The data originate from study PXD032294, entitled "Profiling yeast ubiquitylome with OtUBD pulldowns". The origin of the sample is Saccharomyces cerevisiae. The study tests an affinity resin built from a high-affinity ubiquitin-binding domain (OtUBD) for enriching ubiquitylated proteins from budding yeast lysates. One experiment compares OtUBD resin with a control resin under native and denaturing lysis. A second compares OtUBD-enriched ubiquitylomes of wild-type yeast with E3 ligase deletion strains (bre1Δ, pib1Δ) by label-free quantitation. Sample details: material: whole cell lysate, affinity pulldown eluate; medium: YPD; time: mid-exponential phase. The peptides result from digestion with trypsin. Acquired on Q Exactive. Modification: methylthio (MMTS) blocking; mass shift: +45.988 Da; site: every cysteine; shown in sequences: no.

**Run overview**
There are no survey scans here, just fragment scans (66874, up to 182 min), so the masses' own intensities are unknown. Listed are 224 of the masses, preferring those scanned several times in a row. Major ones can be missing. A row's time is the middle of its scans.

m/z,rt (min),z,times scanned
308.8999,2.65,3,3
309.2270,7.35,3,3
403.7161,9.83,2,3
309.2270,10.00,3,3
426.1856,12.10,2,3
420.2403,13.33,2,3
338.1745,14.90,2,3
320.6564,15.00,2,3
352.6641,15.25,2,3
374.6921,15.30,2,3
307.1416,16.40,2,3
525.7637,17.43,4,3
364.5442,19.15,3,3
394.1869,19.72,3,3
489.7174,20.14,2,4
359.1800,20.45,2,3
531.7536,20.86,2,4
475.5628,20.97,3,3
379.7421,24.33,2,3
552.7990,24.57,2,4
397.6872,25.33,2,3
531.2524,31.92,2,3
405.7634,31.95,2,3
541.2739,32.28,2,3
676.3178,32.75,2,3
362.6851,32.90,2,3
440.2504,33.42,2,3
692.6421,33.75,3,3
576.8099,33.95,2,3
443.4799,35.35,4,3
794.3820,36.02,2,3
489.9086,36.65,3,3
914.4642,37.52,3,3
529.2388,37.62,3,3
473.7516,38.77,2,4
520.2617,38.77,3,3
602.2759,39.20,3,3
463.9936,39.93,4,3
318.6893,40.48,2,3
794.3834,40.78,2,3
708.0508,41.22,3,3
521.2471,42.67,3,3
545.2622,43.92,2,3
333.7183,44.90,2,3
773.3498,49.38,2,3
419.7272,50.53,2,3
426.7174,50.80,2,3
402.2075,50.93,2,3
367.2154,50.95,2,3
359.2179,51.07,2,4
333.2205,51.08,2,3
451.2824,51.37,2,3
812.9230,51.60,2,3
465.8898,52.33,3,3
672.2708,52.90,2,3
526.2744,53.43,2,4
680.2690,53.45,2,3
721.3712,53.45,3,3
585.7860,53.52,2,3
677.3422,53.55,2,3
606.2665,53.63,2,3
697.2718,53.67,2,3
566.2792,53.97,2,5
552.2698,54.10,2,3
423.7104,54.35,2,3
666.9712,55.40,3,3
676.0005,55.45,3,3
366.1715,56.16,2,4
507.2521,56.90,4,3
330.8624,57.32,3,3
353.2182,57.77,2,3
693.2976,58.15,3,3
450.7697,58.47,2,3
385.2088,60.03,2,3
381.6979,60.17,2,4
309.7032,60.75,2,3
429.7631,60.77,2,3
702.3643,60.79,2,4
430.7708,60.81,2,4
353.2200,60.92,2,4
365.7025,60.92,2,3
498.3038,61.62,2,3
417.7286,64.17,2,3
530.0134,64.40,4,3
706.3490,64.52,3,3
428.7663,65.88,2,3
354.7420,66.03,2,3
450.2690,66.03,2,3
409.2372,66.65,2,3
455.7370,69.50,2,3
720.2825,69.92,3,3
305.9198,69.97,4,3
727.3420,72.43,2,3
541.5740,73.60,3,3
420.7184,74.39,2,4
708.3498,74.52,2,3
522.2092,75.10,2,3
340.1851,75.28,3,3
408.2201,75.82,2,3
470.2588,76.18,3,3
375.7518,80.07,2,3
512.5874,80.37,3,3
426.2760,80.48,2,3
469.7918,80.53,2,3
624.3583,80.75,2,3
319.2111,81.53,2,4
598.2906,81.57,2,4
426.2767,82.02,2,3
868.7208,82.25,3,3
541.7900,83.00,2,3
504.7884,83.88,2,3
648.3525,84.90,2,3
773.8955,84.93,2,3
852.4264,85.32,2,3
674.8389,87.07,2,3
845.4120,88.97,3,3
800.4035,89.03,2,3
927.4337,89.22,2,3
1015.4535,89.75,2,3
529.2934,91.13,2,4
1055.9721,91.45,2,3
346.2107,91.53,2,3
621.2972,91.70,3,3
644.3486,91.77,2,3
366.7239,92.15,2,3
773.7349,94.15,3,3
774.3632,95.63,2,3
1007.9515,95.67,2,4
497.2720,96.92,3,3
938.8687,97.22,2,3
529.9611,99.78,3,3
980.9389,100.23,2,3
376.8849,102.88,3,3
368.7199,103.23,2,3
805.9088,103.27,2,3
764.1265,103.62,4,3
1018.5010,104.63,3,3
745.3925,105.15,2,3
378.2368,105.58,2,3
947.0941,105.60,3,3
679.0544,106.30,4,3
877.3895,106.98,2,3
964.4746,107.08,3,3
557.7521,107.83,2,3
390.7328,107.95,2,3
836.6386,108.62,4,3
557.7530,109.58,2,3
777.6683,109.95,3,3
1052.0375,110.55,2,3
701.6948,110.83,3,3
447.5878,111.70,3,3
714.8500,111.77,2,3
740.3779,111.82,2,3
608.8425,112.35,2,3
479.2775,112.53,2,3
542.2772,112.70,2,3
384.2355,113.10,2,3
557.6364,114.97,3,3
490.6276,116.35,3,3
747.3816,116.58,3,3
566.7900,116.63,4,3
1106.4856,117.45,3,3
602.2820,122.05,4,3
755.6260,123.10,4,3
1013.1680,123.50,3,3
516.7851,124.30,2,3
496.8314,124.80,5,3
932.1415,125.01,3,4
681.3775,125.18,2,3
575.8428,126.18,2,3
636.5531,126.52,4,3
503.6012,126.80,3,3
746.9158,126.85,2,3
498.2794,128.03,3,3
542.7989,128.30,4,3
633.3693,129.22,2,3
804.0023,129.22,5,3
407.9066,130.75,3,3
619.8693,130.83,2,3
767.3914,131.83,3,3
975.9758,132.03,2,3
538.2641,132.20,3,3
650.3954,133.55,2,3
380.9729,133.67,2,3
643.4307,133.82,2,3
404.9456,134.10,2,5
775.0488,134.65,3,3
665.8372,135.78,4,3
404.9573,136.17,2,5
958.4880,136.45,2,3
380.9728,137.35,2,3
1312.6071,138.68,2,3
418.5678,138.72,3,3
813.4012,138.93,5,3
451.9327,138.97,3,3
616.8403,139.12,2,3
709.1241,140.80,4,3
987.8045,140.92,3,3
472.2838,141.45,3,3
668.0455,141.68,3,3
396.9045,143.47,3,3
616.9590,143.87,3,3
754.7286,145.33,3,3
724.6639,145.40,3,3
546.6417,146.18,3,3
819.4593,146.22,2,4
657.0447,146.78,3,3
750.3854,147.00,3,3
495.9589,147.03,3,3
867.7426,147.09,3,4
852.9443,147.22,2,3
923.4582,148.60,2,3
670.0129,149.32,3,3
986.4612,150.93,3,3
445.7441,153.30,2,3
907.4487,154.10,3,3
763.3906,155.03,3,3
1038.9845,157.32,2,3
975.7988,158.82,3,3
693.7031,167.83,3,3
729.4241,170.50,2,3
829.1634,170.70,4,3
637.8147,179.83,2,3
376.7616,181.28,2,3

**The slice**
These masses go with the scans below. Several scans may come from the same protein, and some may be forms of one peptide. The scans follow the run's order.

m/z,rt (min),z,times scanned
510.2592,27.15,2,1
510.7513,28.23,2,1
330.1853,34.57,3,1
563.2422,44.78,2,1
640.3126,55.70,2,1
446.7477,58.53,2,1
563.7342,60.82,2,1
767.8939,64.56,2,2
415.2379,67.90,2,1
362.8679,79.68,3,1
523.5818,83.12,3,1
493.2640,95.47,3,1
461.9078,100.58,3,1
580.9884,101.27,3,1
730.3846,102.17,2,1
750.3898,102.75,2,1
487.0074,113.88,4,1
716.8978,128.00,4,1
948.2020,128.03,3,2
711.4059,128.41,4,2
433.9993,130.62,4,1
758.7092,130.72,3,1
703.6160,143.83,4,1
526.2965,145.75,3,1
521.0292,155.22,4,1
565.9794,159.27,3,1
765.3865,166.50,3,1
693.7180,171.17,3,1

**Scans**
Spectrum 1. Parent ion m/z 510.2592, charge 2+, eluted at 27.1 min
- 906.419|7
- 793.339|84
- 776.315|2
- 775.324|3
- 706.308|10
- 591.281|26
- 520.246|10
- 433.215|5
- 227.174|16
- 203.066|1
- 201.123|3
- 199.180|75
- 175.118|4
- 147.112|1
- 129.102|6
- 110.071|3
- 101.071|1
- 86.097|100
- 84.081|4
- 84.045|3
Rank 1: IISDASGNSR
ID confidence: very strong
Matched peaks:
86.10: Imm-L/I
175.12: y1
199.18: a2
201.12: int IS
203.07: int SD
227.17: b2
433.22: y4
520.25: y5
591.28: y6
706.31: y7
775.32: y8-18
776.32: y8-17
793.34: y8
906.42: y9

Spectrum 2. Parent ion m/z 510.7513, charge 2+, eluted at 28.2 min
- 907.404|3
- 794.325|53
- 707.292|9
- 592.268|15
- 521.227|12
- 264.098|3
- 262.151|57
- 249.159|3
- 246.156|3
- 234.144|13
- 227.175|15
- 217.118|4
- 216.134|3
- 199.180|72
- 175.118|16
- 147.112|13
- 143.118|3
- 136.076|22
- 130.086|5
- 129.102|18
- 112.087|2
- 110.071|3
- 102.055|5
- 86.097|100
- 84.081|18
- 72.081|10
Compared with scan 1, this peptide measures about 0.98 Da heavier. Shared peaks include scan 1's b2 and y1. Shifted by that mass: that scan's y5 to 521.23, y6 to 592.27, y7 to 707.29, y8 to 794.33, y9 to 907.40.
Rank 1: IISDASGN(deam)SR
ID confidence: very strong
Matched peaks:
86.10: Imm-L/I
112.09: Imm-R-17
175.12: y1
199.18: a2
227.18: b2
262.15: y2
521.23: y5
592.27: y6
707.29: y7
794.33: y8
907.40: y9

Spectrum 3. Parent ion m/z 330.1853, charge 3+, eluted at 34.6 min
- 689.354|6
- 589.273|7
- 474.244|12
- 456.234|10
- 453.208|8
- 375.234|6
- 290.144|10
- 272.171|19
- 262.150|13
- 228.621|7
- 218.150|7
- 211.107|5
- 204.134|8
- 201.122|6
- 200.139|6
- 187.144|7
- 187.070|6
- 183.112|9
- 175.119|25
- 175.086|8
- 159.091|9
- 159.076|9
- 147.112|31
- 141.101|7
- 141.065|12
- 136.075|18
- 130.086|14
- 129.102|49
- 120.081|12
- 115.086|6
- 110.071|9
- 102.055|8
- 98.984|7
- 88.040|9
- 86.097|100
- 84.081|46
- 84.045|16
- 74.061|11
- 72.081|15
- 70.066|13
Rank 1: KLQEDLSR
ID confidence: strong
Matched peaks:
84.05: Imm-E-18
84.08: Imm-K-17
86.10: Imm-L/I
88.04: Imm-D
102.06: Imm-E
175.12: y1
262.15: y2
375.23: y3

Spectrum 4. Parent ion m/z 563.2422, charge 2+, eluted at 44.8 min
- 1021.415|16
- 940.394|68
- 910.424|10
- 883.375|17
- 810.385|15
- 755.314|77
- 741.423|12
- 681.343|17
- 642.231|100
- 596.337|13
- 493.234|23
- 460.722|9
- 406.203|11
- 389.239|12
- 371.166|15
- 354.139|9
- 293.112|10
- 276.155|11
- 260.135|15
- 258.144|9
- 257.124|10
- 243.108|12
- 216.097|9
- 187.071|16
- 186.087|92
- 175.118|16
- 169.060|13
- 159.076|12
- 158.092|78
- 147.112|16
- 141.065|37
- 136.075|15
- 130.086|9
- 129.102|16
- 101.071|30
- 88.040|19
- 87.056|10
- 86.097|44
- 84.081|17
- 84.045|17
Rank 1: NAGQICSSGSR
ID confidence: very strong
Matched peaks:
84.05: Imm-Q-17
86.10: Imm-L/I
87.06: a1
101.07: Imm-Q
158.09: a2
169.06: b2-17
175.12: y1
186.09: b2
243.11: b3
257.12: int AGQ
354.14: b4-17
371.17: b4
406.20: y4
493.23: y5
642.23: y6
755.31: y7
883.38: y8
940.39: y9

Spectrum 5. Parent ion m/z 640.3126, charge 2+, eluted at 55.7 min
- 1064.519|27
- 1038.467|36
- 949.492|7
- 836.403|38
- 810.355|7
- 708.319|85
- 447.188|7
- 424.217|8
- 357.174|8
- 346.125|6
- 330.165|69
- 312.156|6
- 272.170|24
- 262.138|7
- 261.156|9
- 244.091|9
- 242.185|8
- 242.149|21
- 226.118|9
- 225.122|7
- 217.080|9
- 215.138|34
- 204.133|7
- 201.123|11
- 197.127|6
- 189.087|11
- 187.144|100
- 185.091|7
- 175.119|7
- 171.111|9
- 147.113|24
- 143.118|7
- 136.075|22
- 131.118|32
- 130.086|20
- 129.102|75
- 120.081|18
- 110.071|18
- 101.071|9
Rank 1: IQDLEQEYNK
ID confidence: very strong
Matched peaks:
101.07: Imm-Q
129.10: y1-18
130.09: y1-17
136.08: Imm-Y
147.11: y1
225.12: b2-17
242.15: b2
261.16: y2
357.17: b3
424.22: y3
810.36: y6
1038.47: y8
Likely also present: TLDIKPGYEDK (2+, m/z 639.83): b2 215.14, y2 262.14, b3 330.17, y6 708.32, y8 949.49, y9 1064.52

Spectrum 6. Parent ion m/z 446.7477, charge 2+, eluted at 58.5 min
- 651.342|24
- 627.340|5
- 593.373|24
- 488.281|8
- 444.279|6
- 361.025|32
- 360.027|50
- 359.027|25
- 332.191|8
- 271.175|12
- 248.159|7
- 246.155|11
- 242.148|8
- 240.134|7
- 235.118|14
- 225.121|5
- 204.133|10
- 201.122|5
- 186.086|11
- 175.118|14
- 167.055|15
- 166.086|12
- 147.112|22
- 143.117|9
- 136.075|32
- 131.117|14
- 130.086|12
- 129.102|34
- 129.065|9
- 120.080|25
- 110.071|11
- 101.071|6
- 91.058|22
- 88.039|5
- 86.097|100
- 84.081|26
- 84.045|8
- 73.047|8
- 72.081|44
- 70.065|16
Rank 1: LQYLEAR
ID confidence: strong
Matched peaks:
84.05: Imm-E-18
86.10: Imm-L/I
101.07: Imm-Q
136.08: Imm-Y
175.12: y1
225.12: b2-17
242.15: b2
246.16: y2
488.28: y4
651.34: y5

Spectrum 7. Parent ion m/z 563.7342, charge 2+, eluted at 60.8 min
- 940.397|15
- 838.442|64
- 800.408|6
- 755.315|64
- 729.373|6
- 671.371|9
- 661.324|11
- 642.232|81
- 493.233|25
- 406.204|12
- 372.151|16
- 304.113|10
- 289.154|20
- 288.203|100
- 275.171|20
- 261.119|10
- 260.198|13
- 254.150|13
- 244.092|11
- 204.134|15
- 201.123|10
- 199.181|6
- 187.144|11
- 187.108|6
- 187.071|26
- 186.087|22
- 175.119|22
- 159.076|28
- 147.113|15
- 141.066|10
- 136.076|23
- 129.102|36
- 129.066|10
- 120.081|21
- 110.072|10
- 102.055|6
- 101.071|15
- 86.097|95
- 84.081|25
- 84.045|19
Relative to scan 4, this peptide measures about 0.98 Da heavier. The peaks in common include scan 4's y1, y4, y5, y6, y7 and y9. Moved by the same mass: scan 4's b2 to 187.07, b3 to 244.09, b4 to 372.15.
Rank 1: N(deam)AGQICSSGSR
ID confidence: very strong
Matched peaks:
84.05: Imm-Q-17
86.10: Imm-L/I
101.07: Imm-Q
129.07: int AG
159.08: a2
175.12: y1
186.09: int GQ
187.07: b2
244.09: b3
372.15: b4
406.20: y4
493.23: y5
642.23: y6
755.32: y7
940.40: y9

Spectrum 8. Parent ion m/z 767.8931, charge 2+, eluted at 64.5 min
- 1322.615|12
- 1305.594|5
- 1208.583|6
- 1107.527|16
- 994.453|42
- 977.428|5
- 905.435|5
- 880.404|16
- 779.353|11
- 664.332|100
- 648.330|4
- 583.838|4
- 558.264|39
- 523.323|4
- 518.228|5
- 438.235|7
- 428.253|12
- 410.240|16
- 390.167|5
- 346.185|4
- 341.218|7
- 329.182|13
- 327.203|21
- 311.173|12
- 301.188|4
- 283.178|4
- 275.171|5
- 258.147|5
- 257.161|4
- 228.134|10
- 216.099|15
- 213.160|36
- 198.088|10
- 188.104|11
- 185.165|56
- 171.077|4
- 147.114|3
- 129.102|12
Rank 1: VINTLNTDPEYQK
ID confidence: very strong
Matched peaks:
129.10: y1-18
147.11: y1
185.17: a2
188.10: int NT-28
198.09: int NT-18
213.16: b2
216.10: int NT
228.13: int IN
257.16: y2-18
258.15: y2-17
275.17: y2
311.17: int INT-18
327.20: b3
329.18: int INT
390.17: int PEY
410.24: b4-18
428.25: b4
438.24: y3
518.23: int PEYQ
523.32: b5-18
664.33: y5
779.35: y6
880.40: y7
977.43: y8-17
994.45: y8
1107.53: y9
1208.58: y10
1305.59: y11-17
1322.62: y11

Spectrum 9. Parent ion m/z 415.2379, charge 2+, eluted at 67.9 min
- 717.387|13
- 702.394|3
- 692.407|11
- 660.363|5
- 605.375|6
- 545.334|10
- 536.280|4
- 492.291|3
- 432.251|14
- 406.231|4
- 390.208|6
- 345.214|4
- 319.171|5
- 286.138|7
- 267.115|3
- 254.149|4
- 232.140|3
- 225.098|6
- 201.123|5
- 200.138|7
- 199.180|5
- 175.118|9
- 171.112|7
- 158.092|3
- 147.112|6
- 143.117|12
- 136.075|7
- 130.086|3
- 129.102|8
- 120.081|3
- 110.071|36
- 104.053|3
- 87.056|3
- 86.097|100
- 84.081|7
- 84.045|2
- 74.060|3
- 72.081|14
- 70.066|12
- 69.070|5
Rank 1: HSLLFGR
ID confidence: very strong
Matched peaks:
86.10: Imm-L/I
110.07: Imm-H
120.08: Imm-F
158.09: y1-17
175.12: y1
201.12: int SL
225.10: b2
232.14: y2
406.23: precursor-18^2
492.29: y4
605.38: y5
692.41: y6

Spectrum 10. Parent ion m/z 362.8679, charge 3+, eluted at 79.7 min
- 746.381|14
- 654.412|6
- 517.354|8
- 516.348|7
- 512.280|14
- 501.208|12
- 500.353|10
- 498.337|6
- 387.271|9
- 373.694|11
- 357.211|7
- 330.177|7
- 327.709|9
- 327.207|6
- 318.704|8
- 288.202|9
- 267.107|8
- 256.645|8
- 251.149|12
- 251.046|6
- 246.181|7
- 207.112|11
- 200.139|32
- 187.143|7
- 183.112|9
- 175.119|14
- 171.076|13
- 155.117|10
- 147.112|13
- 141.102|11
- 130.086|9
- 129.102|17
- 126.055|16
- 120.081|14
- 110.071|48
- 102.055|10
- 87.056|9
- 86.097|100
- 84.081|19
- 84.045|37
Rank 1: NILSFHEVK
ID confidence: very strong
Matched peaks:
84.05: Imm-E-18
84.08: Imm-K-17
86.10: Imm-L/I
87.06: a1
102.06: Imm-E
110.07: Imm-H
120.08: Imm-F
129.10: y1-18
130.09: y1-17
147.11: y1
200.14: a2
246.18: y2
256.65: y4^2
267.11: int HE
330.18: y5^2
357.21: y3-18
373.69: y6^2
501.21: int SFHE
512.28: y4
746.38: y6

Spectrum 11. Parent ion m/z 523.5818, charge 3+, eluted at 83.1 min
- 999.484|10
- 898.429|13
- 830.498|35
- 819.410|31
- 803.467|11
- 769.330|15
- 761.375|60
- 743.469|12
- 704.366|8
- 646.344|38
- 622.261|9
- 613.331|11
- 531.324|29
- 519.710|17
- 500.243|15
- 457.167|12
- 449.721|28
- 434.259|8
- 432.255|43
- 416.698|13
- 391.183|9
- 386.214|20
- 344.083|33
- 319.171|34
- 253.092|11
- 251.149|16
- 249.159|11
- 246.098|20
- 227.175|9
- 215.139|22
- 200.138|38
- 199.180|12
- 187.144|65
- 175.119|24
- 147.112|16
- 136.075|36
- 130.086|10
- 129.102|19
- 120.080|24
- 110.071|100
Rank 1: GCHLLTHDDVIGSR
ID confidence: very strong
Matched peaks:
110.07: Imm-H
175.12: y1
187.14: int LT-28
199.18: int LL-28
215.14: int LT
227.18: int LL
251.15: int HL
253.09: int HD
319.17: y3
344.08: b3
432.26: y4
449.72: y8^2
457.17: b4
500.24: y9^2
519.71: b9^2
531.32: y5
613.33: y11^2
646.34: y6
761.38: y7
898.43: y8
999.48: y9

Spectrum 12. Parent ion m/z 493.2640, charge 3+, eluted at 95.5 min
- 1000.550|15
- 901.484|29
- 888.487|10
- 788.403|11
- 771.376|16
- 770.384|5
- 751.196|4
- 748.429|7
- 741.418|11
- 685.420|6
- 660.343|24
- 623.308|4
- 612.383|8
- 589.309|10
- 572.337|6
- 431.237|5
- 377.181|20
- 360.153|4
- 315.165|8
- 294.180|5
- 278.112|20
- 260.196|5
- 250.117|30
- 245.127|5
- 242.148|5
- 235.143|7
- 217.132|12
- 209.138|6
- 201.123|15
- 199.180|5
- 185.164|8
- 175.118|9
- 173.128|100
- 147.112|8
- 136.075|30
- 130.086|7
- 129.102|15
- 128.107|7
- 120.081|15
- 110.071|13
Rank 1: SINYVIQAGTHFK
ID confidence: very strong
Matched peaks:
110.07: Imm-H
120.08: Imm-F
129.10: y1-18
130.09: y1-17
136.08: Imm-Y
147.11: y1
173.13: a2
201.12: b2
242.15: int IQ
250.12: int NY-28
278.11: int NY
294.18: y2
315.17: b3
377.18: int NYV
431.24: y3
589.31: y5
660.34: y6
770.38: y7-18
771.38: y7-17
788.40: y7
901.48: y8
1000.55: y9

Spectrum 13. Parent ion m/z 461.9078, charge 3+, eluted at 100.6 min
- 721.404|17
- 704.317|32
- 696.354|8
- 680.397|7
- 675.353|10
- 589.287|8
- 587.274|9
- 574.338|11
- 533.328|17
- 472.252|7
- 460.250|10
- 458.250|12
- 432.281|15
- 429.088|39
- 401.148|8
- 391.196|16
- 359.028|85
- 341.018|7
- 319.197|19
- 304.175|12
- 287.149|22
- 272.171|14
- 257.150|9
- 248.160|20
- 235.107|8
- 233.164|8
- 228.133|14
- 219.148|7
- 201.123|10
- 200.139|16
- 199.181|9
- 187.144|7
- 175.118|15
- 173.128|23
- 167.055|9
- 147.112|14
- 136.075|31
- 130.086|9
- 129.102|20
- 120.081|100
Rank 1: FRPGMDFTLATK
ID confidence: very strong
Matched peaks:
120.08: Imm-F
129.10: y1-18
130.09: y1-17
147.11: y1
248.16: y2
287.15: b2-17
304.18: b2
319.20: y3
401.15: int PGMD
432.28: y4
458.25: b4
533.33: y5
589.29: b5
680.40: y6
704.32: b6

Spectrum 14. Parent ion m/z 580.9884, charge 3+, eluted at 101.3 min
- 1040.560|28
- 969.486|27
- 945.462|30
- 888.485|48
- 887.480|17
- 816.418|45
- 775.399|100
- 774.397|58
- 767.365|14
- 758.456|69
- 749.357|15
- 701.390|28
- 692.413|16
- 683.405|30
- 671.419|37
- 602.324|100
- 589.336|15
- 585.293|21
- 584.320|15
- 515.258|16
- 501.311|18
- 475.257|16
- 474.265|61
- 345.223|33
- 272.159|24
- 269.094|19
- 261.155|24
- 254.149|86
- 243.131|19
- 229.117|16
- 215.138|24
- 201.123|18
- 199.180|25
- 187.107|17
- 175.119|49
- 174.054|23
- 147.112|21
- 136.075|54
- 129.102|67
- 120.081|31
Rank 1: LKNVVELEDVQEAVR
ID confidence: very strong
Matched peaks:
175.12: y1
345.22: y3
474.27: y4
585.29: y5-17
602.32: y5
683.41: b6
701.39: y6
775.40: b14-17^2
816.42: y7
945.46: y8
1040.56: b9

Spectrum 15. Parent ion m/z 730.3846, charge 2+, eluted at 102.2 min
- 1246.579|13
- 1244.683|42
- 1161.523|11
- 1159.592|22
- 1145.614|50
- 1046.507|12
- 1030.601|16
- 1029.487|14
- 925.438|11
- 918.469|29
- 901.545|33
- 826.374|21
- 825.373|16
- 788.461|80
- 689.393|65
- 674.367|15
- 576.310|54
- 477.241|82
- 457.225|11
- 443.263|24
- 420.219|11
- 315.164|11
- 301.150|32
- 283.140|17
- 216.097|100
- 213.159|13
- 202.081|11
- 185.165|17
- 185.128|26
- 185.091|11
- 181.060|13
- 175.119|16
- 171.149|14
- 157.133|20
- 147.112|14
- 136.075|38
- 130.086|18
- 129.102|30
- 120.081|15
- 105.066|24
Rank 1: NSVLQSGWEAQIK
ID confidence: strong
Matched peaks:
129.10: y1-18
130.09: y1-17
147.11: y1
202.08: b2
283.14: b3-18
301.15: b3
918.47: y8
1029.49: y9-17
1046.51: y9
1159.59: y10

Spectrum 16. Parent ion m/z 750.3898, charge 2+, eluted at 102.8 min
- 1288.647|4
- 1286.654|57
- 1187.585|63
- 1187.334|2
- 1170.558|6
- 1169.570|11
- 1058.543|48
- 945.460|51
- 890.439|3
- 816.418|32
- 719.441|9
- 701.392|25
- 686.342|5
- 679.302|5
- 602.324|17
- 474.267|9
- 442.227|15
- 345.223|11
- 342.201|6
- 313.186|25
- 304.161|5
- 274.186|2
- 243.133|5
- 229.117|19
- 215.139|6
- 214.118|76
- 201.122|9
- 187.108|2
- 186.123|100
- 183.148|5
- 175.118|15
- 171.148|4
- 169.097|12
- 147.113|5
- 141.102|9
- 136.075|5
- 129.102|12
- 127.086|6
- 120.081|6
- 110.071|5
Against scan 14, the neutral mass is about 241.18 Da lighter. Shared peaks include scan 14's y1, y3, y4, y5, y6, y7 and y8. Shifted by that mass: that scan's b6 to 442.23 (b4 here).
Rank 1: NVVELEDVQEAVR
ID confidence: very strong
Matched peaks:
175.12: y1
186.12: a2
201.12: int VE-28
214.12: b2
215.14: int EL-28
229.12: int VE
243.13: int EL
274.19: y2
313.19: b3
342.20: int VEL
345.22: y3
442.23: b4
474.27: y4
602.32: y5
701.39: y6
816.42: y7
945.46: y8
1058.54: y9
1169.57: y10-18
1170.56: y10-17
1187.59: y10
1286.65: y11

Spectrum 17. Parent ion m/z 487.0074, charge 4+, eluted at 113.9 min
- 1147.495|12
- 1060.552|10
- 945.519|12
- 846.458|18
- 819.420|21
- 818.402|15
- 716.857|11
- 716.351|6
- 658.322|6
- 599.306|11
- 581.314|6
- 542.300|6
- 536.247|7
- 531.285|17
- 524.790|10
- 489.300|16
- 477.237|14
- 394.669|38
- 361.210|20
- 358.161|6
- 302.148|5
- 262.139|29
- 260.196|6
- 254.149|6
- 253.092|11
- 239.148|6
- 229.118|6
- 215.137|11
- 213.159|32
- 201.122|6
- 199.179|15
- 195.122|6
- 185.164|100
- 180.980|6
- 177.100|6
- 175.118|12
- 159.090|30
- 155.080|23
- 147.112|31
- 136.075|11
Rank 1: VLPGFSFHDVEEVKVDK
ID confidence: very strong
Matched peaks:
147.11: y1
155.08: int PG
185.16: a2
201.12: int VE-28
213.16: b2
229.12: int VE
253.09: int HD
262.14: y2
302.15: int PGF
358.16: int VEE
361.21: y3
489.30: y4
536.25: int PGFSF
599.31: y10^2
716.35: y12^2
716.86: y12^2 iso1
818.40: y14^2
846.46: y7
945.52: y8
1060.55: y9

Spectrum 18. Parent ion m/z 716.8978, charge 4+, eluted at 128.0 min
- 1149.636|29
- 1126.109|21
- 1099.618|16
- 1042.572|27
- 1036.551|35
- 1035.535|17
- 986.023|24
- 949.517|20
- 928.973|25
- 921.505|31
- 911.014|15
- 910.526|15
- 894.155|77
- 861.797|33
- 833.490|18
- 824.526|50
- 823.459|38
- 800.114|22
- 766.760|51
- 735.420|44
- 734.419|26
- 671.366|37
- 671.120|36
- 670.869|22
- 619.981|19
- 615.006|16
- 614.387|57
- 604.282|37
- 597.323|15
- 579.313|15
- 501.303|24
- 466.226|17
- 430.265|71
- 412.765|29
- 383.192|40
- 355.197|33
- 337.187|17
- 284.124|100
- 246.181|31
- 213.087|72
Rank 1: TGPKALPDAVTIIEPKEEEPILAPSVK plus a sodium ion in place of a proton (+21.982 Da), site not determined
ID confidence: weak
Matched peaks:
246.18: y2
284.12: int PDA
337.19: int EPK-18
355.20: int EPK
383.19: int PDAV
412.77: y8^2
430.27: y4
501.30: y5
597.32: int PDAVTI
614.39: y6
824.53: y8
949.52: y17-17^2
1126.11: b21^2

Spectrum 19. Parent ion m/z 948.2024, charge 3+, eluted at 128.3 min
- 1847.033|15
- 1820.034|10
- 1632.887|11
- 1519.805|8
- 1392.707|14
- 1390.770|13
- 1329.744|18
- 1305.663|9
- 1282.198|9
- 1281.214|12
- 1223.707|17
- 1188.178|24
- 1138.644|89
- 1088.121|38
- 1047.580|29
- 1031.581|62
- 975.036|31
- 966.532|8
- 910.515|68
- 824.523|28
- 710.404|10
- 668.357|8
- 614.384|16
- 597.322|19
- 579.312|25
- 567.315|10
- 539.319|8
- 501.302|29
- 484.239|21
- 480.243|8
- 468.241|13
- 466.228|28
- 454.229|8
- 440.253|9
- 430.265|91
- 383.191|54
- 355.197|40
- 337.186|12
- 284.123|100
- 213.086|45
Rank 1: TGPKALPDAVTIIEPKEEEPILAPSVK
ID confidence: weak
Matched peaks:
430.27: y4
501.30: y5
597.32: y11-18^2
614.38: y6
824.52: y8

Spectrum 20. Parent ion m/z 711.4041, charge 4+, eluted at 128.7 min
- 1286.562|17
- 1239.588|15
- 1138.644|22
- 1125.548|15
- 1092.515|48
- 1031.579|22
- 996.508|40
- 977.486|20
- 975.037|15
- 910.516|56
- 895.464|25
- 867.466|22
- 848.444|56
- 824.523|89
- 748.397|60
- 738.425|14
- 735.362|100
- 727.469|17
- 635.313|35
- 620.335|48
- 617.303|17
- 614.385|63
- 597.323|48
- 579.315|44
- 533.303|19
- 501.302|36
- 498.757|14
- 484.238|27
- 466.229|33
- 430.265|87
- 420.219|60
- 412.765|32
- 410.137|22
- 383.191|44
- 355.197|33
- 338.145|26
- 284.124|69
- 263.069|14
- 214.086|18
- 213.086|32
Rank 1: TGPKALPDAVTIIEPKEEEPILAPSVK
ID confidence: weak
Matched peaks:
284.12: int PDA
355.20: int EPK
383.19: int PDAV
412.77: y8^2
430.27: y4
484.24: int EPKE
501.30: y5
597.32: y11-18^2
614.39: y6
727.47: y7
824.52: y8
Likely also present: EHAPSIIFM(ox)DEIDSIGSTR (3+, m/z 712.01): b3 338.15, y4 420.22, y5 533.30, y6 620.34, b6 635.31, y7 735.36, b7 748.40, y8 848.44, b8 895.46, y9 977.49, y10 1092.52, b11 1286.56

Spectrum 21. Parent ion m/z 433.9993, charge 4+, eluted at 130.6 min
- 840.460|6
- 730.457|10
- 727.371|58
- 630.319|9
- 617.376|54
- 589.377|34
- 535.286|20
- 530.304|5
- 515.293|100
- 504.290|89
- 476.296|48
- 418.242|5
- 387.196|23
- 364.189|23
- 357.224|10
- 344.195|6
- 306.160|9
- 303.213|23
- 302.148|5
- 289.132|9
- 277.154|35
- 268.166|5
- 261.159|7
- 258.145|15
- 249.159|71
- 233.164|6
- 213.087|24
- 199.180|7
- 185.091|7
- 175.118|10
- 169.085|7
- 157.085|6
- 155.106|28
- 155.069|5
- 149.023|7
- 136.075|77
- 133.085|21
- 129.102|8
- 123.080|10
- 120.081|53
Rank 1: RISFILYLPDPDRK
ID confidence: very strong
Matched peaks:
120.08: Imm-F
129.10: y1-18
136.08: Imm-Y
185.09: int PD-28
213.09: int PD
233.16: int FI-28
249.16: int LY-28
261.16: int FI
277.15: int LY
303.21: y2
357.22: b3
364.19: y6^2
418.24: y3
476.30: a4
504.29: b4
515.29: y4
589.38: a5
617.38: b5
630.32: y5
727.37: y6
730.46: b6
840.46: y7

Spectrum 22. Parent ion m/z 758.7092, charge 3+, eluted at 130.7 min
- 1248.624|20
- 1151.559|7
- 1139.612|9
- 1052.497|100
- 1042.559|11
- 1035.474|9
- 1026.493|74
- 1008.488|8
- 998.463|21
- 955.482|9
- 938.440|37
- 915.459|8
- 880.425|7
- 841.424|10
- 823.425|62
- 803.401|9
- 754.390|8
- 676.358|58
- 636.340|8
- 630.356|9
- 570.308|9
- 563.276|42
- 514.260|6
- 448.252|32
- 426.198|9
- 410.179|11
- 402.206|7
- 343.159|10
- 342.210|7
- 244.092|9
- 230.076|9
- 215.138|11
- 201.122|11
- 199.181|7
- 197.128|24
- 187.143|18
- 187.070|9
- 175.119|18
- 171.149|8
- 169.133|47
Rank 1: ADGFLIHSGQPVNDFIDTATR
ID confidence: very strong
Matched peaks:
169.13: int PV-28
175.12: y1
187.07: b2
197.13: int PV
230.08: int ND
244.09: b3
410.18: int HSGQ
426.20: int PVND
448.25: y4
563.28: y5
676.36: y6
754.39: b7
823.43: y7
841.42: b8
880.43: b9-18
938.44: y8
1008.49: b10-18
1026.49: b10
1035.47: y9-17
1052.50: y9
1151.56: y10
1248.62: y11

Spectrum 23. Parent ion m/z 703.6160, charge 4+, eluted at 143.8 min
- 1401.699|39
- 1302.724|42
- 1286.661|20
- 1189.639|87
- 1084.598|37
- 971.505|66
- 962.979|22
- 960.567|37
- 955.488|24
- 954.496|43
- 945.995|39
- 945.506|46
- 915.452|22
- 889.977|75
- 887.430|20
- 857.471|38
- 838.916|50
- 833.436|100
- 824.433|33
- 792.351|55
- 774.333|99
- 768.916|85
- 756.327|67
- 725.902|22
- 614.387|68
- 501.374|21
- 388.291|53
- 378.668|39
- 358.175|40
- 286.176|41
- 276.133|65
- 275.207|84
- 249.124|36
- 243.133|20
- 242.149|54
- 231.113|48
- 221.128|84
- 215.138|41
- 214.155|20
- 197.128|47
Rank 1: QFVENSSLQIESFLNDDKSELLKK
ID confidence: strong
Matched peaks:
214.16: int LQ-28
215.14: int IE-28
242.15: int LQ
243.13: int IE
275.21: y2
276.13: b2
358.18: b3-17
388.29: y3
501.37: y4
768.92: y13^2
774.33: b7-18
792.35: b7
824.43: y14-18^2
833.44: y14^2
887.43: b8-18
889.98: y15^2
960.57: y8
1189.64: y10
1302.72: y11

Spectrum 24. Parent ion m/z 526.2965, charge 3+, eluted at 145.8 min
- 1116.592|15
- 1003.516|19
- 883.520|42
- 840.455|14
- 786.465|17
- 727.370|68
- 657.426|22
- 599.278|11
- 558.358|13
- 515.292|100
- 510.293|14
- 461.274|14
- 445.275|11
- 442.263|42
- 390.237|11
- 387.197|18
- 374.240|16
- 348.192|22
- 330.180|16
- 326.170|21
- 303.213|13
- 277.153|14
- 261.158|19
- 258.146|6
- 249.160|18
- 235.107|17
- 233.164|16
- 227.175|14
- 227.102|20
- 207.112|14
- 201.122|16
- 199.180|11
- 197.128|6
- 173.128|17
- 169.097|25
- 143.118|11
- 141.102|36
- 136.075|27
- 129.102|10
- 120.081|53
Compared with scan 21, the neutral mass is about 156.10 Da lighter. Shared peaks include that scan's y2, y4, y6 and y7. Moved by the same mass: that scan's b3 to 201.12 (b2 here), b4 to 348.19 (b3 here), b5 to 461.27 (b4 here).
Rank 1: ISFILYLPDPDRK
ID confidence: very strong
Matched peaks:
120.08: Imm-F
129.10: y1-18
136.08: Imm-Y
173.13: a2
199.18: int IL-28
201.12: b2
207.11: int SF-28
227.18: int IL
233.16: int FI-28
235.11: int SF
249.16: int LY-28
261.16: int FI
277.15: int LY
303.21: y2
326.17: int LPD
330.18: b3-18
348.19: b3
374.24: int FIL
390.24: int ILY
461.27: b4
515.29: y4
727.37: y6
840.46: y7
1003.52: y8
1116.59: y9

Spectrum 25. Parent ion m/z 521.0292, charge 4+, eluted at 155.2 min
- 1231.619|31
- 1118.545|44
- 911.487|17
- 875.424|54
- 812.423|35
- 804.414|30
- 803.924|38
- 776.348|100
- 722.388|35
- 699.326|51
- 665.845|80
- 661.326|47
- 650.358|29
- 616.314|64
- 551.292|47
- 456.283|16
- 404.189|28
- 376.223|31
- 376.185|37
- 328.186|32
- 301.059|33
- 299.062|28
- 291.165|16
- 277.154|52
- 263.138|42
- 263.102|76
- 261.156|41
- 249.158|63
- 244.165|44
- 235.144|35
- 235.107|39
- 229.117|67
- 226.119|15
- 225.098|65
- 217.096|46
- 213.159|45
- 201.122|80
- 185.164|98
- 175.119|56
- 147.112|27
Rank 1: FDLVYLVLDKVDEKNDR
ID confidence: very strong
Matched peaks:
175.12: y1
185.16: int LV-28
201.12: int DL-28
213.16: int LV
229.12: int DL
235.11: a2
235.14: int VY-28
249.16: int YL-28
263.10: b2
263.14: int VY
277.15: int YL
328.19: int DLV
376.19: b3
376.22: int LVY
404.19: y3
456.28: int VLDK
616.31: y10^2
661.33: y5
665.85: y11^2
722.39: y12^2
776.35: y6
803.92: y13^2
875.42: y7
1118.55: y9
1231.62: y10

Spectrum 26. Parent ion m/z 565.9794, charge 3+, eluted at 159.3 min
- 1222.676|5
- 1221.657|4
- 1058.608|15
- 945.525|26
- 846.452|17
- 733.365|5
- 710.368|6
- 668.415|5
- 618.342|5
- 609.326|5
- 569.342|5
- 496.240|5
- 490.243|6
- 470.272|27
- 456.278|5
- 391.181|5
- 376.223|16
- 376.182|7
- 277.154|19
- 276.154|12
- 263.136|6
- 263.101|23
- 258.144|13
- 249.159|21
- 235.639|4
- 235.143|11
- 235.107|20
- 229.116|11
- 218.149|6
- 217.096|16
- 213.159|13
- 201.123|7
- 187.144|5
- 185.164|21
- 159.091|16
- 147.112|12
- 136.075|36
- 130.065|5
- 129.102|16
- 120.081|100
Against scan 25, the neutral mass is about 385.17 Da lighter. The peaks in common include that scan's b2 and b3. Shifted by that mass: scan 25's y5 to 276.15 (y2 here), y6 to 391.18 (y3 here), y7 to 490.24 (y4 here), y9 to 733.37 (y6 here), y10 to 846.45 (y7 here).
Rank 1: FDLVYLVLDKVDEK
ID confidence: very strong
Matched peaks:
120.08: Imm-F
129.10: y1-18
130.07: y2-17^2
136.08: Imm-Y
147.11: y1
185.16: int LV-28
201.12: int DL-28
213.16: int LV
229.12: int DL
235.11: a2
235.14: int VY-28
249.16: int YL-28
258.14: y2-18
263.10: b2
263.14: int VY
276.15: y2
277.15: int YL
376.18: b3
376.22: int LVY
391.18: y3
456.28: int VLDK
490.24: y4
618.34: y5
733.37: y6
846.45: y7
945.53: y8
1058.61: y9
1221.66: y10

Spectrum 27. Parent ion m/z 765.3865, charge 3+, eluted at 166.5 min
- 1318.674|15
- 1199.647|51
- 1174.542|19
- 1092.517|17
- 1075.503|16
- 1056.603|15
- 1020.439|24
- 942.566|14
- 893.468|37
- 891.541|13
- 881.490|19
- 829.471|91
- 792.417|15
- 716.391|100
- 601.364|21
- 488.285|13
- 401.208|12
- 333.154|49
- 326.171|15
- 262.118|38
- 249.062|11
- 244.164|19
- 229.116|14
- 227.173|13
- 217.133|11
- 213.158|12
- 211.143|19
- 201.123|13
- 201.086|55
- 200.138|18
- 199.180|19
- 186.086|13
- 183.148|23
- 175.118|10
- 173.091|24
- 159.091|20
Rank 1: FNALDTDWGFANLIDLNNLK
ID confidence: strong
Matched peaks:
159.09: Imm-W
186.09: int NA
199.18: int LI-28
201.12: int LD-28
227.17: int LI
229.12: int LD
262.12: b2
333.15: b3
488.29: y4
601.36: y5
716.39: y6
829.47: y7
942.57: y8
1020.44: b9
1056.60: y9

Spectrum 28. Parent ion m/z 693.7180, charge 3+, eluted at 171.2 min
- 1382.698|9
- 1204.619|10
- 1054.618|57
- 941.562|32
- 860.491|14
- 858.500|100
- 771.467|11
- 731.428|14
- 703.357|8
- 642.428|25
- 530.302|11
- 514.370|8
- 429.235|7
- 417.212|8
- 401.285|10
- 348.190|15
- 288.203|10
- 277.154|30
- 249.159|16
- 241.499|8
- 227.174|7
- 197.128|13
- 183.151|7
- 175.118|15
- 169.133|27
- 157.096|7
Rank 1: YLALLTSLCPVSEQILIR as its M+1 isotope
ID confidence: very strong
Matched peaks:
169.13: int PV-28
175.12: y1
197.13: int PV
227.17: int LL
249.16: a2
277.15: b2
288.20: y2
348.19: b3
401.29: y3
514.37: y4
642.43: y5
771.47: y6
858.50: y7
1054.62: y9

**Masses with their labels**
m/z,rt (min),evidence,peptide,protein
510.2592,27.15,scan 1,IISDASGNSR,TPA1
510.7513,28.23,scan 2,IISDASGN(deam)SR,TPA1
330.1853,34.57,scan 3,KLQEDLSR,MCM4
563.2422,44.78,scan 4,NAGQICSSGSR,ALD6
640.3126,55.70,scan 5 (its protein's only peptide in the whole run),IQDLEQEYNK,RAD30 (rests on one peptide)
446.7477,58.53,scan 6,LQYLEAR,AMD1
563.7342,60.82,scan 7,N(deam)AGQICSSGSR,ALD6
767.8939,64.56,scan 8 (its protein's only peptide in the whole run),VINTLNTDPEYQK,MKK1 (rests on one peptide)
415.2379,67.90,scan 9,HSLLFGR,UBP15
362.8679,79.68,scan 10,NILSFHEVK,TPA1
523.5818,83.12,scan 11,GCHLLTHDDVIGSR,TPA1
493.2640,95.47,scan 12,SINYVIQAGTHFK,RIM2
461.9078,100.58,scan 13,FRPGMDFTLATK,TPA1
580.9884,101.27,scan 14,LKNVVELEDVQEAVR,MCM4
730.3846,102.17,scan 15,NSVLQSGWEAQIK,AMD1
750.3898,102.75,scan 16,NVVELEDVQEAVR,MCM4
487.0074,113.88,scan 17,VLPGFSFHDVEEVKVDK,TPA1
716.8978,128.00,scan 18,TGPKALPDAVTIIEPKEEEPILAPSVK + a sodium ion in place of a proton (+21.982 Da) (site open) (only a guess),"RPS3, if the peptide is right"
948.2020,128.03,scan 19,TGPKALPDAVTIIEPKEEEPILAPSVK (uncertain),"RPS3, if the peptide is right"
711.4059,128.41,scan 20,TGPKALPDAVTIIEPKEEEPILAPSVK (uncertain),"RPS3, if the peptide is right"
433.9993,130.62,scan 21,RISFILYLPDPDRK,TPA1
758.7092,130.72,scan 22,ADGFLIHSGQPVNDFIDTATR,RPS3
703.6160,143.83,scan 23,QFVENSSLQIESFLNDDKSELLKK,TPA1
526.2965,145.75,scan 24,ISFILYLPDPDRK,TPA1
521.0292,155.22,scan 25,FDLVYLVLDKVDEKNDR,MCM4
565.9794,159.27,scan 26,FDLVYLVLDKVDEK,MCM4
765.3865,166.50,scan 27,FNALDTDWGFANLIDLNNLK,UBP15
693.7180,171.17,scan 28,YLALLTSLCPVSEQILIR as its M+1 isotope,TPA1

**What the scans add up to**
- Scans 1, 2, 10, 11, 13, 17, 21, 23, 24 and 28: 9 peptides of Prolyl 3,4-dihydroxylase TPA1 (TPA1, P40032). These scans cover residues 153-180, 220-236, 290-298, 358-381, 452-461, 486-503 and 505-516 of its 644 residues.
- Scans 3, 14, 16, 25 and 26: 5 peptides of DNA replication licensing factor MCM4 (MCM4, P30665). These scans cover residues 702-718, 813-827 and 860-867 of its 933 residues.
- Scans 6 and 15: 2 peptides of AMP deaminase (AMD1, P15274). These scans cover residues 323-329 and 743-755 of its 810 residues.
- Scans 9 and 27: 2 peptides of Ubiquitin carboxyl-terminal hydrolase 15 (UBP15, P50101). These scans cover residues 138-157 and 1056-1062 of its 1230 residues.